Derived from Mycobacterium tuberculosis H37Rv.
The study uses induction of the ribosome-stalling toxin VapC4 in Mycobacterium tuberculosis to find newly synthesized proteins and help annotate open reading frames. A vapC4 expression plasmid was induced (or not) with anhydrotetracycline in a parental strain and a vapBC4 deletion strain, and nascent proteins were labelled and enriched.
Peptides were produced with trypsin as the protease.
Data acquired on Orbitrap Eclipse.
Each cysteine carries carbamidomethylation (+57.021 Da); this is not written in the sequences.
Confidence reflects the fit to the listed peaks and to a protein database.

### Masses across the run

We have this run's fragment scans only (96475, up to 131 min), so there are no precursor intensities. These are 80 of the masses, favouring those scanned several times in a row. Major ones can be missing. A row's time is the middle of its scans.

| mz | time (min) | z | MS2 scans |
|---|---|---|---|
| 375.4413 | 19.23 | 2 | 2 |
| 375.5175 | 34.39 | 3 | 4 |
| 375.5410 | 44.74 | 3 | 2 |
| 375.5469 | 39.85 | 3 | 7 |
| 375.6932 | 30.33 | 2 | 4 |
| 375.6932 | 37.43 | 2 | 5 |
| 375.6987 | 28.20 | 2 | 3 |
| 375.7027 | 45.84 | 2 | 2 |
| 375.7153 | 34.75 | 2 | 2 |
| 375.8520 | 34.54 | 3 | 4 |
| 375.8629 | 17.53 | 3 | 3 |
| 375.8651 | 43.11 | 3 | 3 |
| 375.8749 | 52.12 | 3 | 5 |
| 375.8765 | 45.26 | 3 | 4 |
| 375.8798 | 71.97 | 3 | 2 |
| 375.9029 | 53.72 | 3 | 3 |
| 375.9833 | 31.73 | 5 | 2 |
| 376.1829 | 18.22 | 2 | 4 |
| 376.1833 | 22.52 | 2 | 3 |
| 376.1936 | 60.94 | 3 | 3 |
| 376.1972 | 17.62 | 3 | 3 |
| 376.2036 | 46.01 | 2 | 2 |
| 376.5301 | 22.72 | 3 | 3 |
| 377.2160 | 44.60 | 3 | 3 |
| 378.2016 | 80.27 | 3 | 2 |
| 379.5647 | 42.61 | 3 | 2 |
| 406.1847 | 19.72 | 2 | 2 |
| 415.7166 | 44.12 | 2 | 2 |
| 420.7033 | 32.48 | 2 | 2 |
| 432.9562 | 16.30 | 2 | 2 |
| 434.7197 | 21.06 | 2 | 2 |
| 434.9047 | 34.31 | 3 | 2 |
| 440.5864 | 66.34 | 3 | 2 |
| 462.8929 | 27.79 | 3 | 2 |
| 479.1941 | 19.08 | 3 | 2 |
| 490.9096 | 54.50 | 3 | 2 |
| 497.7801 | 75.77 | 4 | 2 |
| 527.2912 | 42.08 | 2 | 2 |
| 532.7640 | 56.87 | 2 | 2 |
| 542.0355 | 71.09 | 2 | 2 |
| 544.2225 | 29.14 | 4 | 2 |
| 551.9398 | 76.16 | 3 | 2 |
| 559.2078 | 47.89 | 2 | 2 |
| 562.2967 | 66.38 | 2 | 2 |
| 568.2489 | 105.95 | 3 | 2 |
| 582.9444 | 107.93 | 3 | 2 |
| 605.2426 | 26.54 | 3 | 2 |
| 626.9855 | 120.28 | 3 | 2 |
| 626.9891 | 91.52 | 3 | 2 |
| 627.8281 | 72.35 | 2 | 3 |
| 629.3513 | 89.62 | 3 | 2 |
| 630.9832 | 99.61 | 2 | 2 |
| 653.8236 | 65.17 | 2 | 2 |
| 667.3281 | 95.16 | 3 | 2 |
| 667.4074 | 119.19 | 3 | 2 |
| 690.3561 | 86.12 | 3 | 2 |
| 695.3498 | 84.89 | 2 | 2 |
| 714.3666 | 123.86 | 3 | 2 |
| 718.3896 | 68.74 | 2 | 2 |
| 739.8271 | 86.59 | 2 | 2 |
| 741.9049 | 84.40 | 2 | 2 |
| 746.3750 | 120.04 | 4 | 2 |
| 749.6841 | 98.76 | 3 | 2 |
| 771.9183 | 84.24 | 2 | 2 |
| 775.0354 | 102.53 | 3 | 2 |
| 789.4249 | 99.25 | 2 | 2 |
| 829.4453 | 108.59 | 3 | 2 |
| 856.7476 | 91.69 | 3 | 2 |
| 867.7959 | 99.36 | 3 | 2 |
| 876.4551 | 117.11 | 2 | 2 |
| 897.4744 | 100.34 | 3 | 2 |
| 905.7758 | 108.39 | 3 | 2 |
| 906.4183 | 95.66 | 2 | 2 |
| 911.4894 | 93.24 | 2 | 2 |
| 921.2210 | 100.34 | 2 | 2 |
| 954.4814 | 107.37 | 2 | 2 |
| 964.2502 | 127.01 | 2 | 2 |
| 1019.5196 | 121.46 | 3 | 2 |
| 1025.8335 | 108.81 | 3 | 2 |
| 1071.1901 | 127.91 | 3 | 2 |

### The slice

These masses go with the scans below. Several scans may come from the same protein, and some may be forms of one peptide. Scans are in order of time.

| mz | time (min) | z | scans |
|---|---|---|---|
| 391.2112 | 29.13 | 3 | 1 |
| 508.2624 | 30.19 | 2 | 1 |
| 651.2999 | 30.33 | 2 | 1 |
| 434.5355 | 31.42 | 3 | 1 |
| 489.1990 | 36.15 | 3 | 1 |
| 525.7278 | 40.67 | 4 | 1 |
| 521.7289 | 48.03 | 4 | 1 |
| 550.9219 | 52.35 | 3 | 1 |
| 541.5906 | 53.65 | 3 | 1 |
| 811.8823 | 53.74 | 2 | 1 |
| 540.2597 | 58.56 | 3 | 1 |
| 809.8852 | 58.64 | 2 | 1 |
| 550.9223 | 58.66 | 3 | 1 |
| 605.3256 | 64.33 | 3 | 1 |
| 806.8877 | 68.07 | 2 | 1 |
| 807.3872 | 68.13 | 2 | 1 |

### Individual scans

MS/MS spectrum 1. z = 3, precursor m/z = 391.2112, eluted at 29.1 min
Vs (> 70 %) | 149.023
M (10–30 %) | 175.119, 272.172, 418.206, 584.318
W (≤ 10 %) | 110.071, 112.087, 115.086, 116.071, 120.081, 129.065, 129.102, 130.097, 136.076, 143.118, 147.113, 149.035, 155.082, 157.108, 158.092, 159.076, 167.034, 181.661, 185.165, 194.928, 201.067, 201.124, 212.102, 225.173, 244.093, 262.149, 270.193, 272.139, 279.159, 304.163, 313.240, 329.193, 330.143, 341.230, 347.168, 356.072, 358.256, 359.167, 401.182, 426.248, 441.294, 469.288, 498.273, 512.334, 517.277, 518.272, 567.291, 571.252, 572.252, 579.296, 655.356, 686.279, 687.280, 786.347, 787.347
Candidates:
* RLAQDAVAGDR (0.99)
From: Pyruvate kinase (pyk, P9WKE5)
Fragment annotation: immonium R-NH3 (112.087), y1-H2O (157.108), y1-NH3 (158.092), y1 (175.119), int(AGD) (244.093), b2 (270.193), y2-H2O (272.139), a3 (313.240), y3-NH3 (330.143), b3 (341.230), y3 (347.168), y4-NH3 (401.182), y4 (418.206), a4 (441.294), b4 (469.288), y5 (517.277), b5-NH3 (567.291), b5 (584.318), b6 (655.356)

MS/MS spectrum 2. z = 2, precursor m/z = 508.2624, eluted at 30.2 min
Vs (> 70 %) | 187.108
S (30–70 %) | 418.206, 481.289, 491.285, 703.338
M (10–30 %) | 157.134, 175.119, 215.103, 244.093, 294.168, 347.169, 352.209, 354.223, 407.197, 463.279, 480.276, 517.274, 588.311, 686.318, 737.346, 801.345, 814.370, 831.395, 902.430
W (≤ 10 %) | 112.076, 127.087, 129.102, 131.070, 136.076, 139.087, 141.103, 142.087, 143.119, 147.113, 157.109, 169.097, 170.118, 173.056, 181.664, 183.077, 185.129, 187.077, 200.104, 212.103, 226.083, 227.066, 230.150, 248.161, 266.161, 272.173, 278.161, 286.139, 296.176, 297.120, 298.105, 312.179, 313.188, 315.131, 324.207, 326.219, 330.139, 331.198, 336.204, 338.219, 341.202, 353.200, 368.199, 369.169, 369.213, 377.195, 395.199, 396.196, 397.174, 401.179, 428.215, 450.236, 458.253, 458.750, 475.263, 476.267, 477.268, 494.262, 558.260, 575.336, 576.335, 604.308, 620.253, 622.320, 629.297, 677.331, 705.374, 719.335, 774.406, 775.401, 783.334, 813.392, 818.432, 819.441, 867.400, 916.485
Against scan 1, this peptide measures about 156.10 Da lighter. Shared peaks include that scan's y1, y3, y4 and y5. Shifted by that mass: that scan's b3 to 185.129 (b2 here), b4 to 313.188 (b3 here), b5 to 428.215 (b4 here).
Candidates:
* LAQDAVAGDR (0.99)
From: Pyruvate kinase (pyk, P9WKE5)
Fragment annotation: y1-H2O (157.109), a2 (157.134), y1 (175.119), b2 (185.129), int(AGD) (244.093), int(DAV) (286.139), b3 (313.188), int(AQD) (315.131), y3-NH3 (330.139), y3 (347.169), y4-NH3 (401.179), y8-H2O++ (407.197), y4 (418.206), b4 (428.215), y5 (517.274), y6 (588.311), y7-NH3 (686.318), y7 (703.338), y8-H2O (813.392), y8-NH3 (814.370), y8 (831.395), y9 (902.430)
Apparently also in the isolation window: DVDGAYM(+15.99)TK [z=2] - y1 (147.113), b2 (215.103), y2 (248.161), y3 (395.199), y4 (558.260), y5 (629.297), y7 (801.345)

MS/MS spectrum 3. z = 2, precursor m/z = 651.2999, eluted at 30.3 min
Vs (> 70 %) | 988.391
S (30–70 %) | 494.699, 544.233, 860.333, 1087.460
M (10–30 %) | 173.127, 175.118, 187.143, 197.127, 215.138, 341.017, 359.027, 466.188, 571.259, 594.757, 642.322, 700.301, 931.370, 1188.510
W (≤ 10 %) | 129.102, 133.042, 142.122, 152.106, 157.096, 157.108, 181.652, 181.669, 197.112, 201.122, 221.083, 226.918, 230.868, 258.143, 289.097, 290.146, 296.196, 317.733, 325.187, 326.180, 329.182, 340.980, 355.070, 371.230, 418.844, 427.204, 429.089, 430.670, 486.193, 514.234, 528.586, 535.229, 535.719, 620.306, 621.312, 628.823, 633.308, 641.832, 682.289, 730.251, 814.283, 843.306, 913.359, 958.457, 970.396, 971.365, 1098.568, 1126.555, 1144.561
Candidates:
* ITVGACEGSHDR (0.99)
From: Pyruvate kinase (pyk, P9WKE5)
Fragment annotation: int(VG-CO) (129.102), immonium C(cam) (133.042), int(VG) (157.096), y1-H2O (157.108), int(TV-CO) (173.127), y1 (175.118), a2 (187.143), b2-H2O (197.127), int(TV) (201.122), b2 (215.138), int(TVG) (258.143), int(GAC) (289.097), y2 (290.146), b3-H2O (296.196), int(TVGA) (329.182), b4 (371.230), y3 (427.204), y7++ (430.670), y8++ (466.188), y9++ (494.699), y4 (514.234), y10-H2O++ (535.229), y10-NH3++ (535.719), y10++ (544.233), y5 (571.259), y11++ (594.757), y6-H2O (682.289), y6 (700.301), y7-NH3 (843.306), y7 (860.333), y8-H2O (913.359), y8 (931.370), y9-NH3 (971.365), y9 (988.391), y10 (1087.460), y11 (1188.510)

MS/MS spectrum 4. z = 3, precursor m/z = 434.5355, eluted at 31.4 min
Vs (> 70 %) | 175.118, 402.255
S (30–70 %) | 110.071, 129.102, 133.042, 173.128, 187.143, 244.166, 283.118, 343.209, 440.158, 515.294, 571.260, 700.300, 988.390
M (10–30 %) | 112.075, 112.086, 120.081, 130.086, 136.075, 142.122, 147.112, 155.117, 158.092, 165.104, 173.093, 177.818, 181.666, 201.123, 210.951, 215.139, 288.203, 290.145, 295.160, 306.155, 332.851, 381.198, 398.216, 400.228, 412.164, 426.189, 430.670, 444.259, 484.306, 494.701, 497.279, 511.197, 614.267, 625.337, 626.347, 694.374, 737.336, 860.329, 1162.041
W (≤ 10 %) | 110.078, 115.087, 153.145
The same neutral mass as scan 3, at another charge. Recurring here: scan 3's y1, y2, y5, y6, y7, y7++, y9 and y9++.
Candidates:
* ITVGACEGSHDR (0.99)
From: Pyruvate kinase (pyk, P9WKE5)
Fragment annotation: immonium H (110.071), immonium R-NH3 (112.086), immonium C(cam) (133.042), y1-NH3 (158.092), y1 (175.118), a2 (187.143), b2 (215.139), y2 (290.145), y7++ (430.670), y9++ (494.701), y5 (571.260), y6 (700.300), y7 (860.329), y9 (988.390)
Apparently also in the isolation window: RPGSIGGCATPAR [z=3] - y3 (343.209), b4 (398.216), y4 (444.259), y5 (515.294)

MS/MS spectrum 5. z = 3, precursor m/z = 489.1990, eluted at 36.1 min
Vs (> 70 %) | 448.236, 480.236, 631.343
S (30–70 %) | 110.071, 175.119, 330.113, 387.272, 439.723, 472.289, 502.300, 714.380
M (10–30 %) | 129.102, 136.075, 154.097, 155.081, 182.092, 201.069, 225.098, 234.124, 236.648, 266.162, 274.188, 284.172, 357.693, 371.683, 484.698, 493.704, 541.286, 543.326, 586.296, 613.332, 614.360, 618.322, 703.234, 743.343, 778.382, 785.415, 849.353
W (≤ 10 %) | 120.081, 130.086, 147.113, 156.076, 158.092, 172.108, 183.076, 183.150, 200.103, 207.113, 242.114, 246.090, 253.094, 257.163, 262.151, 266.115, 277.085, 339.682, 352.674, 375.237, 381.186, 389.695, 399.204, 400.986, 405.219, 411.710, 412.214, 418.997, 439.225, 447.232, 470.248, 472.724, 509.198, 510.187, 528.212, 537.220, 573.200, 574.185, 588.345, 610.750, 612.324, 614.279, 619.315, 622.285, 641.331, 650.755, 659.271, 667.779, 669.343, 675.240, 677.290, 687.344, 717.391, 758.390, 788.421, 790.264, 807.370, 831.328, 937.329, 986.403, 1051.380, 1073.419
Candidates:
* MNFSHGDYDDHK (0.99)
From: Pyruvate kinase (pyk, P9WKE5)
Fragment annotation: immonium H (110.071), immonium F (120.081), y1-H2O (129.102), y1-NH3 (130.086), immonium Y (136.075), y1 (147.113), y3++ (200.103), b2 (246.090), y2-H2O (266.162), y2 (284.172), y3-H2O (381.186), y3 (399.204), y8-H2O++ (484.698), y8++ (493.704), y9-H2O++ (528.212), y9++ (537.220), y10++ (610.750), y5-H2O (659.271), y11++ (667.779), y5 (677.290), y7-H2O (831.328), y7 (849.353), y8 (986.403), y9 (1073.419)
Apparently also in the isolation window: RKDADTYAAPISR [z=3] - y1 (175.119), y2 (262.151), y3 (375.237), y4 (472.289), y5 (543.326), b5 (586.296), y6 (614.360), b6 (687.344)

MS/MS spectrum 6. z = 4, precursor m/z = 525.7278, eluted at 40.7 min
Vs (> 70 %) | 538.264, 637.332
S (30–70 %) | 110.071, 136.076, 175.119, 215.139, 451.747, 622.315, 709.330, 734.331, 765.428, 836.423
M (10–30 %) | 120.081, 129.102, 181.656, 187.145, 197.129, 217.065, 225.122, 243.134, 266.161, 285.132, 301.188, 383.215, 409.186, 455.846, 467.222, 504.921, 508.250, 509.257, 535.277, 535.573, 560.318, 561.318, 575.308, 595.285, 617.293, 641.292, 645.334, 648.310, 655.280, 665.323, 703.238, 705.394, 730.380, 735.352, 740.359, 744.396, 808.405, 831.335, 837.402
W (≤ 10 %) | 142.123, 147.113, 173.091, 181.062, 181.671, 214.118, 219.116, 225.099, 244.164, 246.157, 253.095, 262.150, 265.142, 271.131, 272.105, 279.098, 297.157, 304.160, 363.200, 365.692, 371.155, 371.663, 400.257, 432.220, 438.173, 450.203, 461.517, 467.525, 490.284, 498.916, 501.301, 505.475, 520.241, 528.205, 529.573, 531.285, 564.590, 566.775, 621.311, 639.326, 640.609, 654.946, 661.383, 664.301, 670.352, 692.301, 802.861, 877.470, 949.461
Candidates:
* M(+15.99)NFSHGDYDDHKVAYER (0.99)
From: Pyruvate kinase (pyk, P9WKE5)
Fragment annotation: immonium H (110.071), immonium F (120.081), immonium Y (136.076), y1 (175.119), y2 (304.160), y6++ (383.215), y3-NH3 (450.203), y7++ (451.747), y3 (467.222), y8++ (509.257), y13+++ (535.573), y4 (538.264), y14+++ (564.590), y9++ (566.775), y5 (637.332), y10++ (648.310), y12++ (734.331), y6 (765.428), y13++ (802.861)
Apparently also in the isolation window: ELVNSVSM(+15.99)R [z=2] - b2 (243.134), y3 (409.186), y5 (595.285), y6 (709.330), y7 (808.405)

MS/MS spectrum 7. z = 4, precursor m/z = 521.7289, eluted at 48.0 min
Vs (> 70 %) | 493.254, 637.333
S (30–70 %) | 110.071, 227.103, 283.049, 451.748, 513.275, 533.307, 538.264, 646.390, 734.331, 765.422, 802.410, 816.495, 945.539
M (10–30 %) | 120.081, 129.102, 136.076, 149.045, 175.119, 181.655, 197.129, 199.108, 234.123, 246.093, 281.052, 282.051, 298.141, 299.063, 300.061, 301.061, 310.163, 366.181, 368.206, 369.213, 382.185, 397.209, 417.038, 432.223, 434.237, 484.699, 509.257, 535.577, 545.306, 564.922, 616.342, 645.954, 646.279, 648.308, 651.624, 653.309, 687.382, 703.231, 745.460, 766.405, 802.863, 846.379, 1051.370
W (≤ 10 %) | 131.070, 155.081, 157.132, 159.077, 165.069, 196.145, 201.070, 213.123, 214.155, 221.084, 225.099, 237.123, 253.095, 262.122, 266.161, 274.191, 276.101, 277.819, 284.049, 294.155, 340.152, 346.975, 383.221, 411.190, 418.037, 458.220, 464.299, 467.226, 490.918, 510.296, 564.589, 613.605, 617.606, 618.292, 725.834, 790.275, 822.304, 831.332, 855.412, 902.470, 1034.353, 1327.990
Relative to scan 6, the neutral mass is about 16.00 Da lighter. Shared peaks include scan 6's y6++, y7++, y8++, y10++, y12++, y13++, y13+++ and y14+++.
Candidates:
* MNFSHGDYDDHKVAYER (0.99)
From: Pyruvate kinase (pyk, P9WKE5)
Fragment annotation: immonium H (110.071), immonium F (120.081), immonium Y (136.076), y1 (175.119), b2 (246.093), y5-H2O++ (310.163), y6++ (383.221), y7++ (451.748), y3 (467.226), y8++ (509.257), y13+++ (535.577), y4 (538.264), y14+++ (564.589), y14+++ isotope (564.922), y15+++ (613.605), y5 (637.333), y10++ (648.308), y16+++ (651.624), y12++ (734.331), y6 (765.422), y13++ (802.863), y14++ (846.379)
Apparently also in the isolation window: QIDAALEAGR [z=2] - y4 (432.223), y5 (545.306), y6 (616.342), y7 (687.382), y8 (802.410)

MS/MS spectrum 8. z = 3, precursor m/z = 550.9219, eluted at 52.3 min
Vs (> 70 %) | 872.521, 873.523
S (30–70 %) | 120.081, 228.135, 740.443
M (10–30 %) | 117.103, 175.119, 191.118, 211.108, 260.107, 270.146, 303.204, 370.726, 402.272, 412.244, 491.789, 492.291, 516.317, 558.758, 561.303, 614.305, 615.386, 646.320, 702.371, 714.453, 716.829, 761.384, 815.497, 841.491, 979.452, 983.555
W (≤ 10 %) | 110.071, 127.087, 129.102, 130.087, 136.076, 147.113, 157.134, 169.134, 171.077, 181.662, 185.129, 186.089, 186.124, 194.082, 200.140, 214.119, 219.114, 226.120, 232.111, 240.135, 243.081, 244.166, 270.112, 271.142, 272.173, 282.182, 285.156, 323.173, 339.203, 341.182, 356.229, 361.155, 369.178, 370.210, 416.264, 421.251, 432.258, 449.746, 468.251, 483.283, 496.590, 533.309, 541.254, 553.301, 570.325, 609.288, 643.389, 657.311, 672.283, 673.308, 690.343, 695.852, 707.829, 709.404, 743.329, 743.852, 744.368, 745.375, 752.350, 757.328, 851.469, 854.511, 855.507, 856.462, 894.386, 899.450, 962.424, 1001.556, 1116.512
Candidates:
* FASGATHW(+31.99)AEGETVR (0.90)
From: Pyruvate kinase (pyk, P9WKE5)
Fragment annotation: immonium H (110.071), immonium F (120.081), y1 (175.119), a2 (191.118), b2 (219.114), y9++ (558.758), y5 (561.303), y10++ (609.288), y12++ (673.308), y6 (690.343), y13-H2O++ (707.829), y13++ (716.829), y14++ (752.350), y7 (761.384), y8-NH3 (962.424), y8 (979.452), y9 (1116.512)

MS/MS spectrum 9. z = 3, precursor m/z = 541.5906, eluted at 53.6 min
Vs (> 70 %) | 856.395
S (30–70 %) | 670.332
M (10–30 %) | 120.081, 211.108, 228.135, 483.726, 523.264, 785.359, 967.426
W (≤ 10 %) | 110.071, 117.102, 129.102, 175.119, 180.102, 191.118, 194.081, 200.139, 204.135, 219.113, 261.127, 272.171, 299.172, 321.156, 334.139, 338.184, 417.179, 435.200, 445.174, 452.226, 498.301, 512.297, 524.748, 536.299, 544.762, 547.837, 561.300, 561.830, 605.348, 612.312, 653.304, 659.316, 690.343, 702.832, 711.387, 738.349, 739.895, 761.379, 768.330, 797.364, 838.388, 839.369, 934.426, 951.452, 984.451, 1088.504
Candidates:
* FASGATHW(+3.99)AEGETVR (0.40)
From: Pyruvate kinase (pyk, P9WKE5), if the peptide is right
Fragment annotation: immonium H (110.071), immonium F (120.081), y1 (175.119), a2 (191.118), b2 (219.113), y9++ (544.762), y5 (561.300), y12++ (659.316), y6 (690.343), y13++ (702.832), y14++ (738.349), y7 (761.379), y8-NH3 (934.426), y8 (951.452), y9 (1088.504)

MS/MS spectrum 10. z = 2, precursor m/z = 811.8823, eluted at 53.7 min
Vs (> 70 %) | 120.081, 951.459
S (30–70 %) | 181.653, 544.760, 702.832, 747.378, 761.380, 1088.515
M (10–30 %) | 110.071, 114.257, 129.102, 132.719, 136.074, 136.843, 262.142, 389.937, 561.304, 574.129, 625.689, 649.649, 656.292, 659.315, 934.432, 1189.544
Compared with scan 8, this peptide measures about 27.99 Da lighter. Recurring here: scan 8's y5 and y7. Moved by the same mass, divided by the ion's charge: scan 8's y8 to 951.459, y9 to 1088.515, y9++ to 544.760, y12++ to 659.315, y13++ to 702.832.
Candidates:
* FASGATHW(+3.99)AEGETVR (0.90)
From: Pyruvate kinase (pyk, P9WKE5)
Fragment annotation: immonium H (110.071), immonium F (120.081), y9++ (544.760), y5 (561.304), y12++ (659.315), y13++ (702.832), y7 (761.380), y8-NH3 (934.432), y8 (951.459), y9 (1088.515)

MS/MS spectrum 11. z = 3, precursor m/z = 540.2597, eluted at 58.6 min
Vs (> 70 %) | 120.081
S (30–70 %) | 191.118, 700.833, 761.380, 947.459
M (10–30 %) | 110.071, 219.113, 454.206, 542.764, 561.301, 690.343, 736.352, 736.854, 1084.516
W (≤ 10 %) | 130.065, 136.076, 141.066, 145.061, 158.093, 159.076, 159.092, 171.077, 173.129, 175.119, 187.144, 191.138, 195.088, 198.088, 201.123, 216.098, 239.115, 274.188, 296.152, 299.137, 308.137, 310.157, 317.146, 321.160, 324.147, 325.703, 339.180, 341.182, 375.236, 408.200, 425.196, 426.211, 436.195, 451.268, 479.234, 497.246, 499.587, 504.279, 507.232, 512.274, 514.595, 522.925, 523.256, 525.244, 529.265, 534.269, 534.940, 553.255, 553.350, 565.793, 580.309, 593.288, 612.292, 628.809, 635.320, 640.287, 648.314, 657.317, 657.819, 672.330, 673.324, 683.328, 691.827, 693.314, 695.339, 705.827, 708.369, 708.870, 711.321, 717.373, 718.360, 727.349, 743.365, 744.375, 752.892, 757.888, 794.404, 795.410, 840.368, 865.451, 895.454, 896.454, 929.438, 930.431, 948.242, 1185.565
Compared with scan 10, this peptide measures about 3.99 Da lighter. Recurring here: that scan's y5 and y7. Moved by the same mass, divided by the ion's charge: that scan's y8 to 947.459, y9 to 1084.516, y9++ to 542.764, y12++ to 657.317, y13++ to 700.833.
Candidates:
* FASGATHWAEGETVR (0.99)
From: Pyruvate kinase (pyk, P9WKE5)
Fragment annotation: immonium H (110.071), immonium F (120.081), int(AS-H2O) (141.066), int(SG) (145.061), y1-NH3 (158.093), int(AS) (159.076), immonium W (159.092), int(TV-CO) (173.129), y1 (175.119), a2 (191.118), int(ASG-H2O) (198.088), int(TV) (201.123), int(ASG) (216.098), b2 (219.113), int(TH) (239.115), y2 (274.188), int(HW-CO) (296.152), int(SGAT) (317.146), int(HW) (324.147), y3 (375.236), int(THW) (425.196), y4 (504.279), y9++ (542.764), y5 (561.301), y10++ (593.288), y11++ (628.809), y12-H2O++ (648.314), y12++ (657.317), y12++ isotope (657.819), y6-H2O (672.330), y6-NH3 (673.324), y6 (690.343), y13-H2O++ (691.827), y13++ (700.833), y14-H2O++ (727.349), y14++ (736.352), y14++ isotope (736.854), y7-H2O (743.365), y7 (761.380), y8-NH3 (930.431), y8 (947.459), y9 (1084.516), y10 (1185.565)

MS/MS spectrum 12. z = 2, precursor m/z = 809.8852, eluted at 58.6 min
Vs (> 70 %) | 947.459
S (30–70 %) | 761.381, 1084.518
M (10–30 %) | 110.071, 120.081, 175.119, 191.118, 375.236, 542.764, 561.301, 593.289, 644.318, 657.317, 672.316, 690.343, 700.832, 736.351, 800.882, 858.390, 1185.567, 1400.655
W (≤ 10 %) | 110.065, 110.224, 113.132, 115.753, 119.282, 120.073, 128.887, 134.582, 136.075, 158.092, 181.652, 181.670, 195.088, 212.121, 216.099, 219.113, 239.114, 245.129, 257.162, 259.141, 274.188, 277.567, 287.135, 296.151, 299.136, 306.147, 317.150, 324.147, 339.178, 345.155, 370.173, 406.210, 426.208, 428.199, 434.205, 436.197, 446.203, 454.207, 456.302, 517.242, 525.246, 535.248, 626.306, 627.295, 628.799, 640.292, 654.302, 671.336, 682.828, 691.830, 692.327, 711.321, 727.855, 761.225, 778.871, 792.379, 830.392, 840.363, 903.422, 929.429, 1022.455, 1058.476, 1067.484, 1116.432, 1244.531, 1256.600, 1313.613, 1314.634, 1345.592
Same neutral mass as scan 11, in a different charge state and at about the same time. The peaks in common include that scan's y8, y9, y9++, y10, y10++, y12++, y13++ and y14++.
Candidates:
* FASGATHWAEGETVR (0.99)
From: Pyruvate kinase (pyk, P9WKE5)
Fragment annotation: immonium H (110.071), immonium F (120.081), y1-NH3 (158.092), y1 (175.119), a2 (191.118), int(ASG) (216.099), b2 (219.113), int(TH) (239.114), y2-NH3 (257.162), y2 (274.188), int(ASGA) (287.135), int(HW-CO) (296.151), b3 (306.147), int(HW) (324.147), b4-H2O (345.155), y3 (375.236), a5 (406.210), b5 (434.205), b6-H2O (517.242), b6 (535.248), y9++ (542.764), y5 (561.301), y10++ (593.289), a7 (644.318), b7-H2O (654.302), y12++ (657.317), b7 (672.316), y6 (690.343), y13-H2O++ (691.830), y13-H2O++ isotope (692.327), y13++ (700.832), y14++ (736.351), y7 (761.381), prec-H2O++ (800.882), a8 (830.392), b8 (858.390), b9 (929.429), y8 (947.459), b10 (1058.476), y9-NH3 (1067.484), y9 (1084.518), y10 (1185.567), b12 (1244.531), y11 (1256.600), b13 (1345.592), y13 (1400.655)

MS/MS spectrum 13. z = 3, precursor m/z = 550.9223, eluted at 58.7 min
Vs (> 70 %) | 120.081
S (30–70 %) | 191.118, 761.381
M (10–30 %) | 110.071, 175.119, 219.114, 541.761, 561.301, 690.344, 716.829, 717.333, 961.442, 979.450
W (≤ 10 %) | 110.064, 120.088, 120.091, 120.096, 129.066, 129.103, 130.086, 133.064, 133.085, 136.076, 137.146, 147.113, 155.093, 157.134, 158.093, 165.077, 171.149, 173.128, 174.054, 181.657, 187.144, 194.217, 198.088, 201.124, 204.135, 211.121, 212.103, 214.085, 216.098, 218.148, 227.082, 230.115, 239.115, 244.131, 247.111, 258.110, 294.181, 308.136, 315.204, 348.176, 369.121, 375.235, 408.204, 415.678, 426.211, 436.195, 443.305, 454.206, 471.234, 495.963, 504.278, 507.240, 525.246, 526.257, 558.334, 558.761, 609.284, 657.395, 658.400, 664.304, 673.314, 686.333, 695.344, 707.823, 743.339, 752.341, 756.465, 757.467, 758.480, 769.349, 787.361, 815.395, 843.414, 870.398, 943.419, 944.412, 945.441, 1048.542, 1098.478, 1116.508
The same precursor as scan 8, but 6 min later. Shared peaks include scan 8's y7, y8, y9, y9++, y10++, y12++, y13++ and y14++.
Candidates:
* FASGATHW(+31.99)AEGETVR (0.90)
From: Pyruvate kinase (pyk, P9WKE5)
Fragment annotation: immonium H (110.071), immonium F (120.081), int(GA) (129.066), y1-NH3 (158.093), int(TV-CO) (173.128), y1 (175.119), a2 (191.118), int(ASG-H2O) (198.088), int(TV) (201.124), int(TH-CO) (211.121), int(GAT-H2O) (212.103), int(ASG) (216.098), b2 (219.114), int(GAT) (230.115), int(TH) (239.115), y4-NH3++ (244.131), int(AEG) (258.110), y3 (375.235), y4 (504.278), y9++ (558.761), y5 (561.301), y10++ (609.284), y12-H2O++ (664.304), y12++ (673.314), y6 (690.344), y13-H2O++ (707.823), y13++ (716.829), y13++ isotope (717.333), y14-H2O++ (743.339), y14++ (752.341), y7 (761.381), b9-H2O (943.419), y8-H2O (961.442), y8 (979.450), y9 (1116.508)

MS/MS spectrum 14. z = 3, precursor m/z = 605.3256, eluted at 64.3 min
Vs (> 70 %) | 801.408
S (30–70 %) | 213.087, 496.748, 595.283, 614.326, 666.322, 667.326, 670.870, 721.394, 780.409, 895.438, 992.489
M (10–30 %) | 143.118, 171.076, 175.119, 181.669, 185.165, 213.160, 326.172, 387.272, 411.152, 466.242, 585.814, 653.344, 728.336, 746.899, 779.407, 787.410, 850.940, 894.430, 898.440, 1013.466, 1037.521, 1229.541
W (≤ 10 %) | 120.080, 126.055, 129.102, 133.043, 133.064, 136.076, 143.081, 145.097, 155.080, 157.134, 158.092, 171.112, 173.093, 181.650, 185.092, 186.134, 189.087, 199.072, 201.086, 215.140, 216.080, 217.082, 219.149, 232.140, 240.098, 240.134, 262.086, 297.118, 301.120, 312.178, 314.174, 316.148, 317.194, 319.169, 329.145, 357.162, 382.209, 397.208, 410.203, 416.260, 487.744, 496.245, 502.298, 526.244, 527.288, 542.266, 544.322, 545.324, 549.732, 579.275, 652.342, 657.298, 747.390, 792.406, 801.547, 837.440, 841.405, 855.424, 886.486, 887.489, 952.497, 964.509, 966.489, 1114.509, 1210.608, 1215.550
Candidates:
* IVCTLGPATQRDDLVR (0.99)
From: Pyruvate kinase (pyk, P9WKE5)
Fragment annotation: immonium C(cam) (133.043), y1-NH3 (158.092), y1 (175.119), a2 (185.165), b2 (213.160), y3 (387.272), y4 (502.298), y10++ (585.814), y11++ (614.326), y12++ (670.870), y13++ (721.394), y14-H2O++ (792.406), y14++ (801.408), y15++ (850.940), y11-NH3 (1210.608)
Apparently also in the isolation window: VAISDVDTDGLADTEHR [z=3] - b2 (171.112), y2 (312.178), y4 (542.266), y5 (657.298), y6 (728.336), y8 (898.440), y9 (1013.466), y10 (1114.509), y11 (1229.541)

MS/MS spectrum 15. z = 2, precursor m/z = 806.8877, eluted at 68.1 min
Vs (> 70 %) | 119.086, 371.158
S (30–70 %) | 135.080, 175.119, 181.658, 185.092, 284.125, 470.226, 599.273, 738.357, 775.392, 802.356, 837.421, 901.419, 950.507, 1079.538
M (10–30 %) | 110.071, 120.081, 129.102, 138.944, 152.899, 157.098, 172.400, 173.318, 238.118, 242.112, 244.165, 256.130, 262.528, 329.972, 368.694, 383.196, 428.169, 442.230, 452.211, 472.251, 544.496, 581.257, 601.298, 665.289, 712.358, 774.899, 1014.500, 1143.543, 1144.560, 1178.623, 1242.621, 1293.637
Candidates:
* SPADVELVHEVM(+15.99)DR (0.99)
From: Pyruvate kinase (pyk, P9WKE5)
Fragment annotation: immonium H (110.071), a2 (157.098), y1 (175.119), b2 (185.092), b3-H2O (238.118), b3 (256.130), int(PAD) (284.125), b4 (371.158), int(PADV) (383.196), a5 (442.230), b5-H2O (452.211), b5 (470.226), y4-CH4SO (472.251), b6-H2O (581.257), b6 (599.273), y5-CH4SO (601.298), y5 (665.289), b7 (712.358), y6-CH4SO (738.357), y6 (802.356), y7-CH4SO (837.421), y7 (901.419), y8-CH4SO (950.507), y8 (1014.500), y9 (1143.543), y10-CH4SO (1178.623), y10 (1242.621)

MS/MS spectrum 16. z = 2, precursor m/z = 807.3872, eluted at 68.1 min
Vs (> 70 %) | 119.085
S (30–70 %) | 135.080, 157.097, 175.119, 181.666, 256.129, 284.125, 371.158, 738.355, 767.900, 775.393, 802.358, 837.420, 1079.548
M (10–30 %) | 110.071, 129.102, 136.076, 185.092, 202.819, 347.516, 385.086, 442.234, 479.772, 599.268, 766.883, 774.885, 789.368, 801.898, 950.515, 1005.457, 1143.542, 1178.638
Candidates:
* SPADVELVHEVM(+15.99)DR at M+1 (0.98)
From: Pyruvate kinase (pyk, P9WKE5)
Fragment annotation: immonium H (110.071), a2 (157.097), y1 (175.119), b2 (185.092), b3 (256.129), int(PAD) (284.125), b4 (371.158), b6 (599.268), y6-CH4SO (738.355), prec-CH4SO++ (774.885), prec-CH4SO++ isotope (775.393), y6 (802.358), y7-CH4SO (837.420), y9-CH4SO (1079.548), y9 (1143.542)

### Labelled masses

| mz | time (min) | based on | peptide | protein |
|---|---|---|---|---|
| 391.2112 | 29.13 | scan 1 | RLAQDAVAGDR | pyk |
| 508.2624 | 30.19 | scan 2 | LAQDAVAGDR | pyk |
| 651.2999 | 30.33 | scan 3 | ITVGACEGSHDR | pyk |
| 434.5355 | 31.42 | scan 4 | ITVGACEGSHDR | pyk |
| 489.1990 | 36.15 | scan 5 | MNFSHGDYDDHK | pyk |
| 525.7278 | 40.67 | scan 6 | M(+15.99)NFSHGDYDDHKVAYER | pyk |
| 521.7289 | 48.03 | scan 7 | MNFSHGDYDDHKVAYER | pyk |
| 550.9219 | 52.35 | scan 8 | FASGATHW(+31.99)AEGETVR | pyk |
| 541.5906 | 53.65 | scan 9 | FASGATHW(+3.99)AEGETVR (only a guess) | pyk, if the peptide is right |
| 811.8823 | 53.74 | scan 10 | FASGATHW(+3.99)AEGETVR | pyk |
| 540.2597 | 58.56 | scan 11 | FASGATHWAEGETVR | pyk |
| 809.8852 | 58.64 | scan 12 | FASGATHWAEGETVR | pyk |
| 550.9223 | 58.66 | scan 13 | FASGATHW(+31.99)AEGETVR | pyk |
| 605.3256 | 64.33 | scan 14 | IVCTLGPATQRDDLVR | pyk |
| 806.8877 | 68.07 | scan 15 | SPADVELVHEVM(+15.99)DR | pyk |
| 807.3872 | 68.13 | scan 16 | SPADVELVHEVM(+15.99)DR at M+1 | pyk |

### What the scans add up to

- Scans 1, 2, 3, 4, 5, 6, 7, 8, 10, 11, 12, 13, 14, 15 and 16: 8 peptides of Pyruvate kinase (pyk, P9WKE5). These scans cover residues 7-22, 34-50, 78-104, 111-121 and 195-208 of its 472 residues. Scan 9 may belong here too.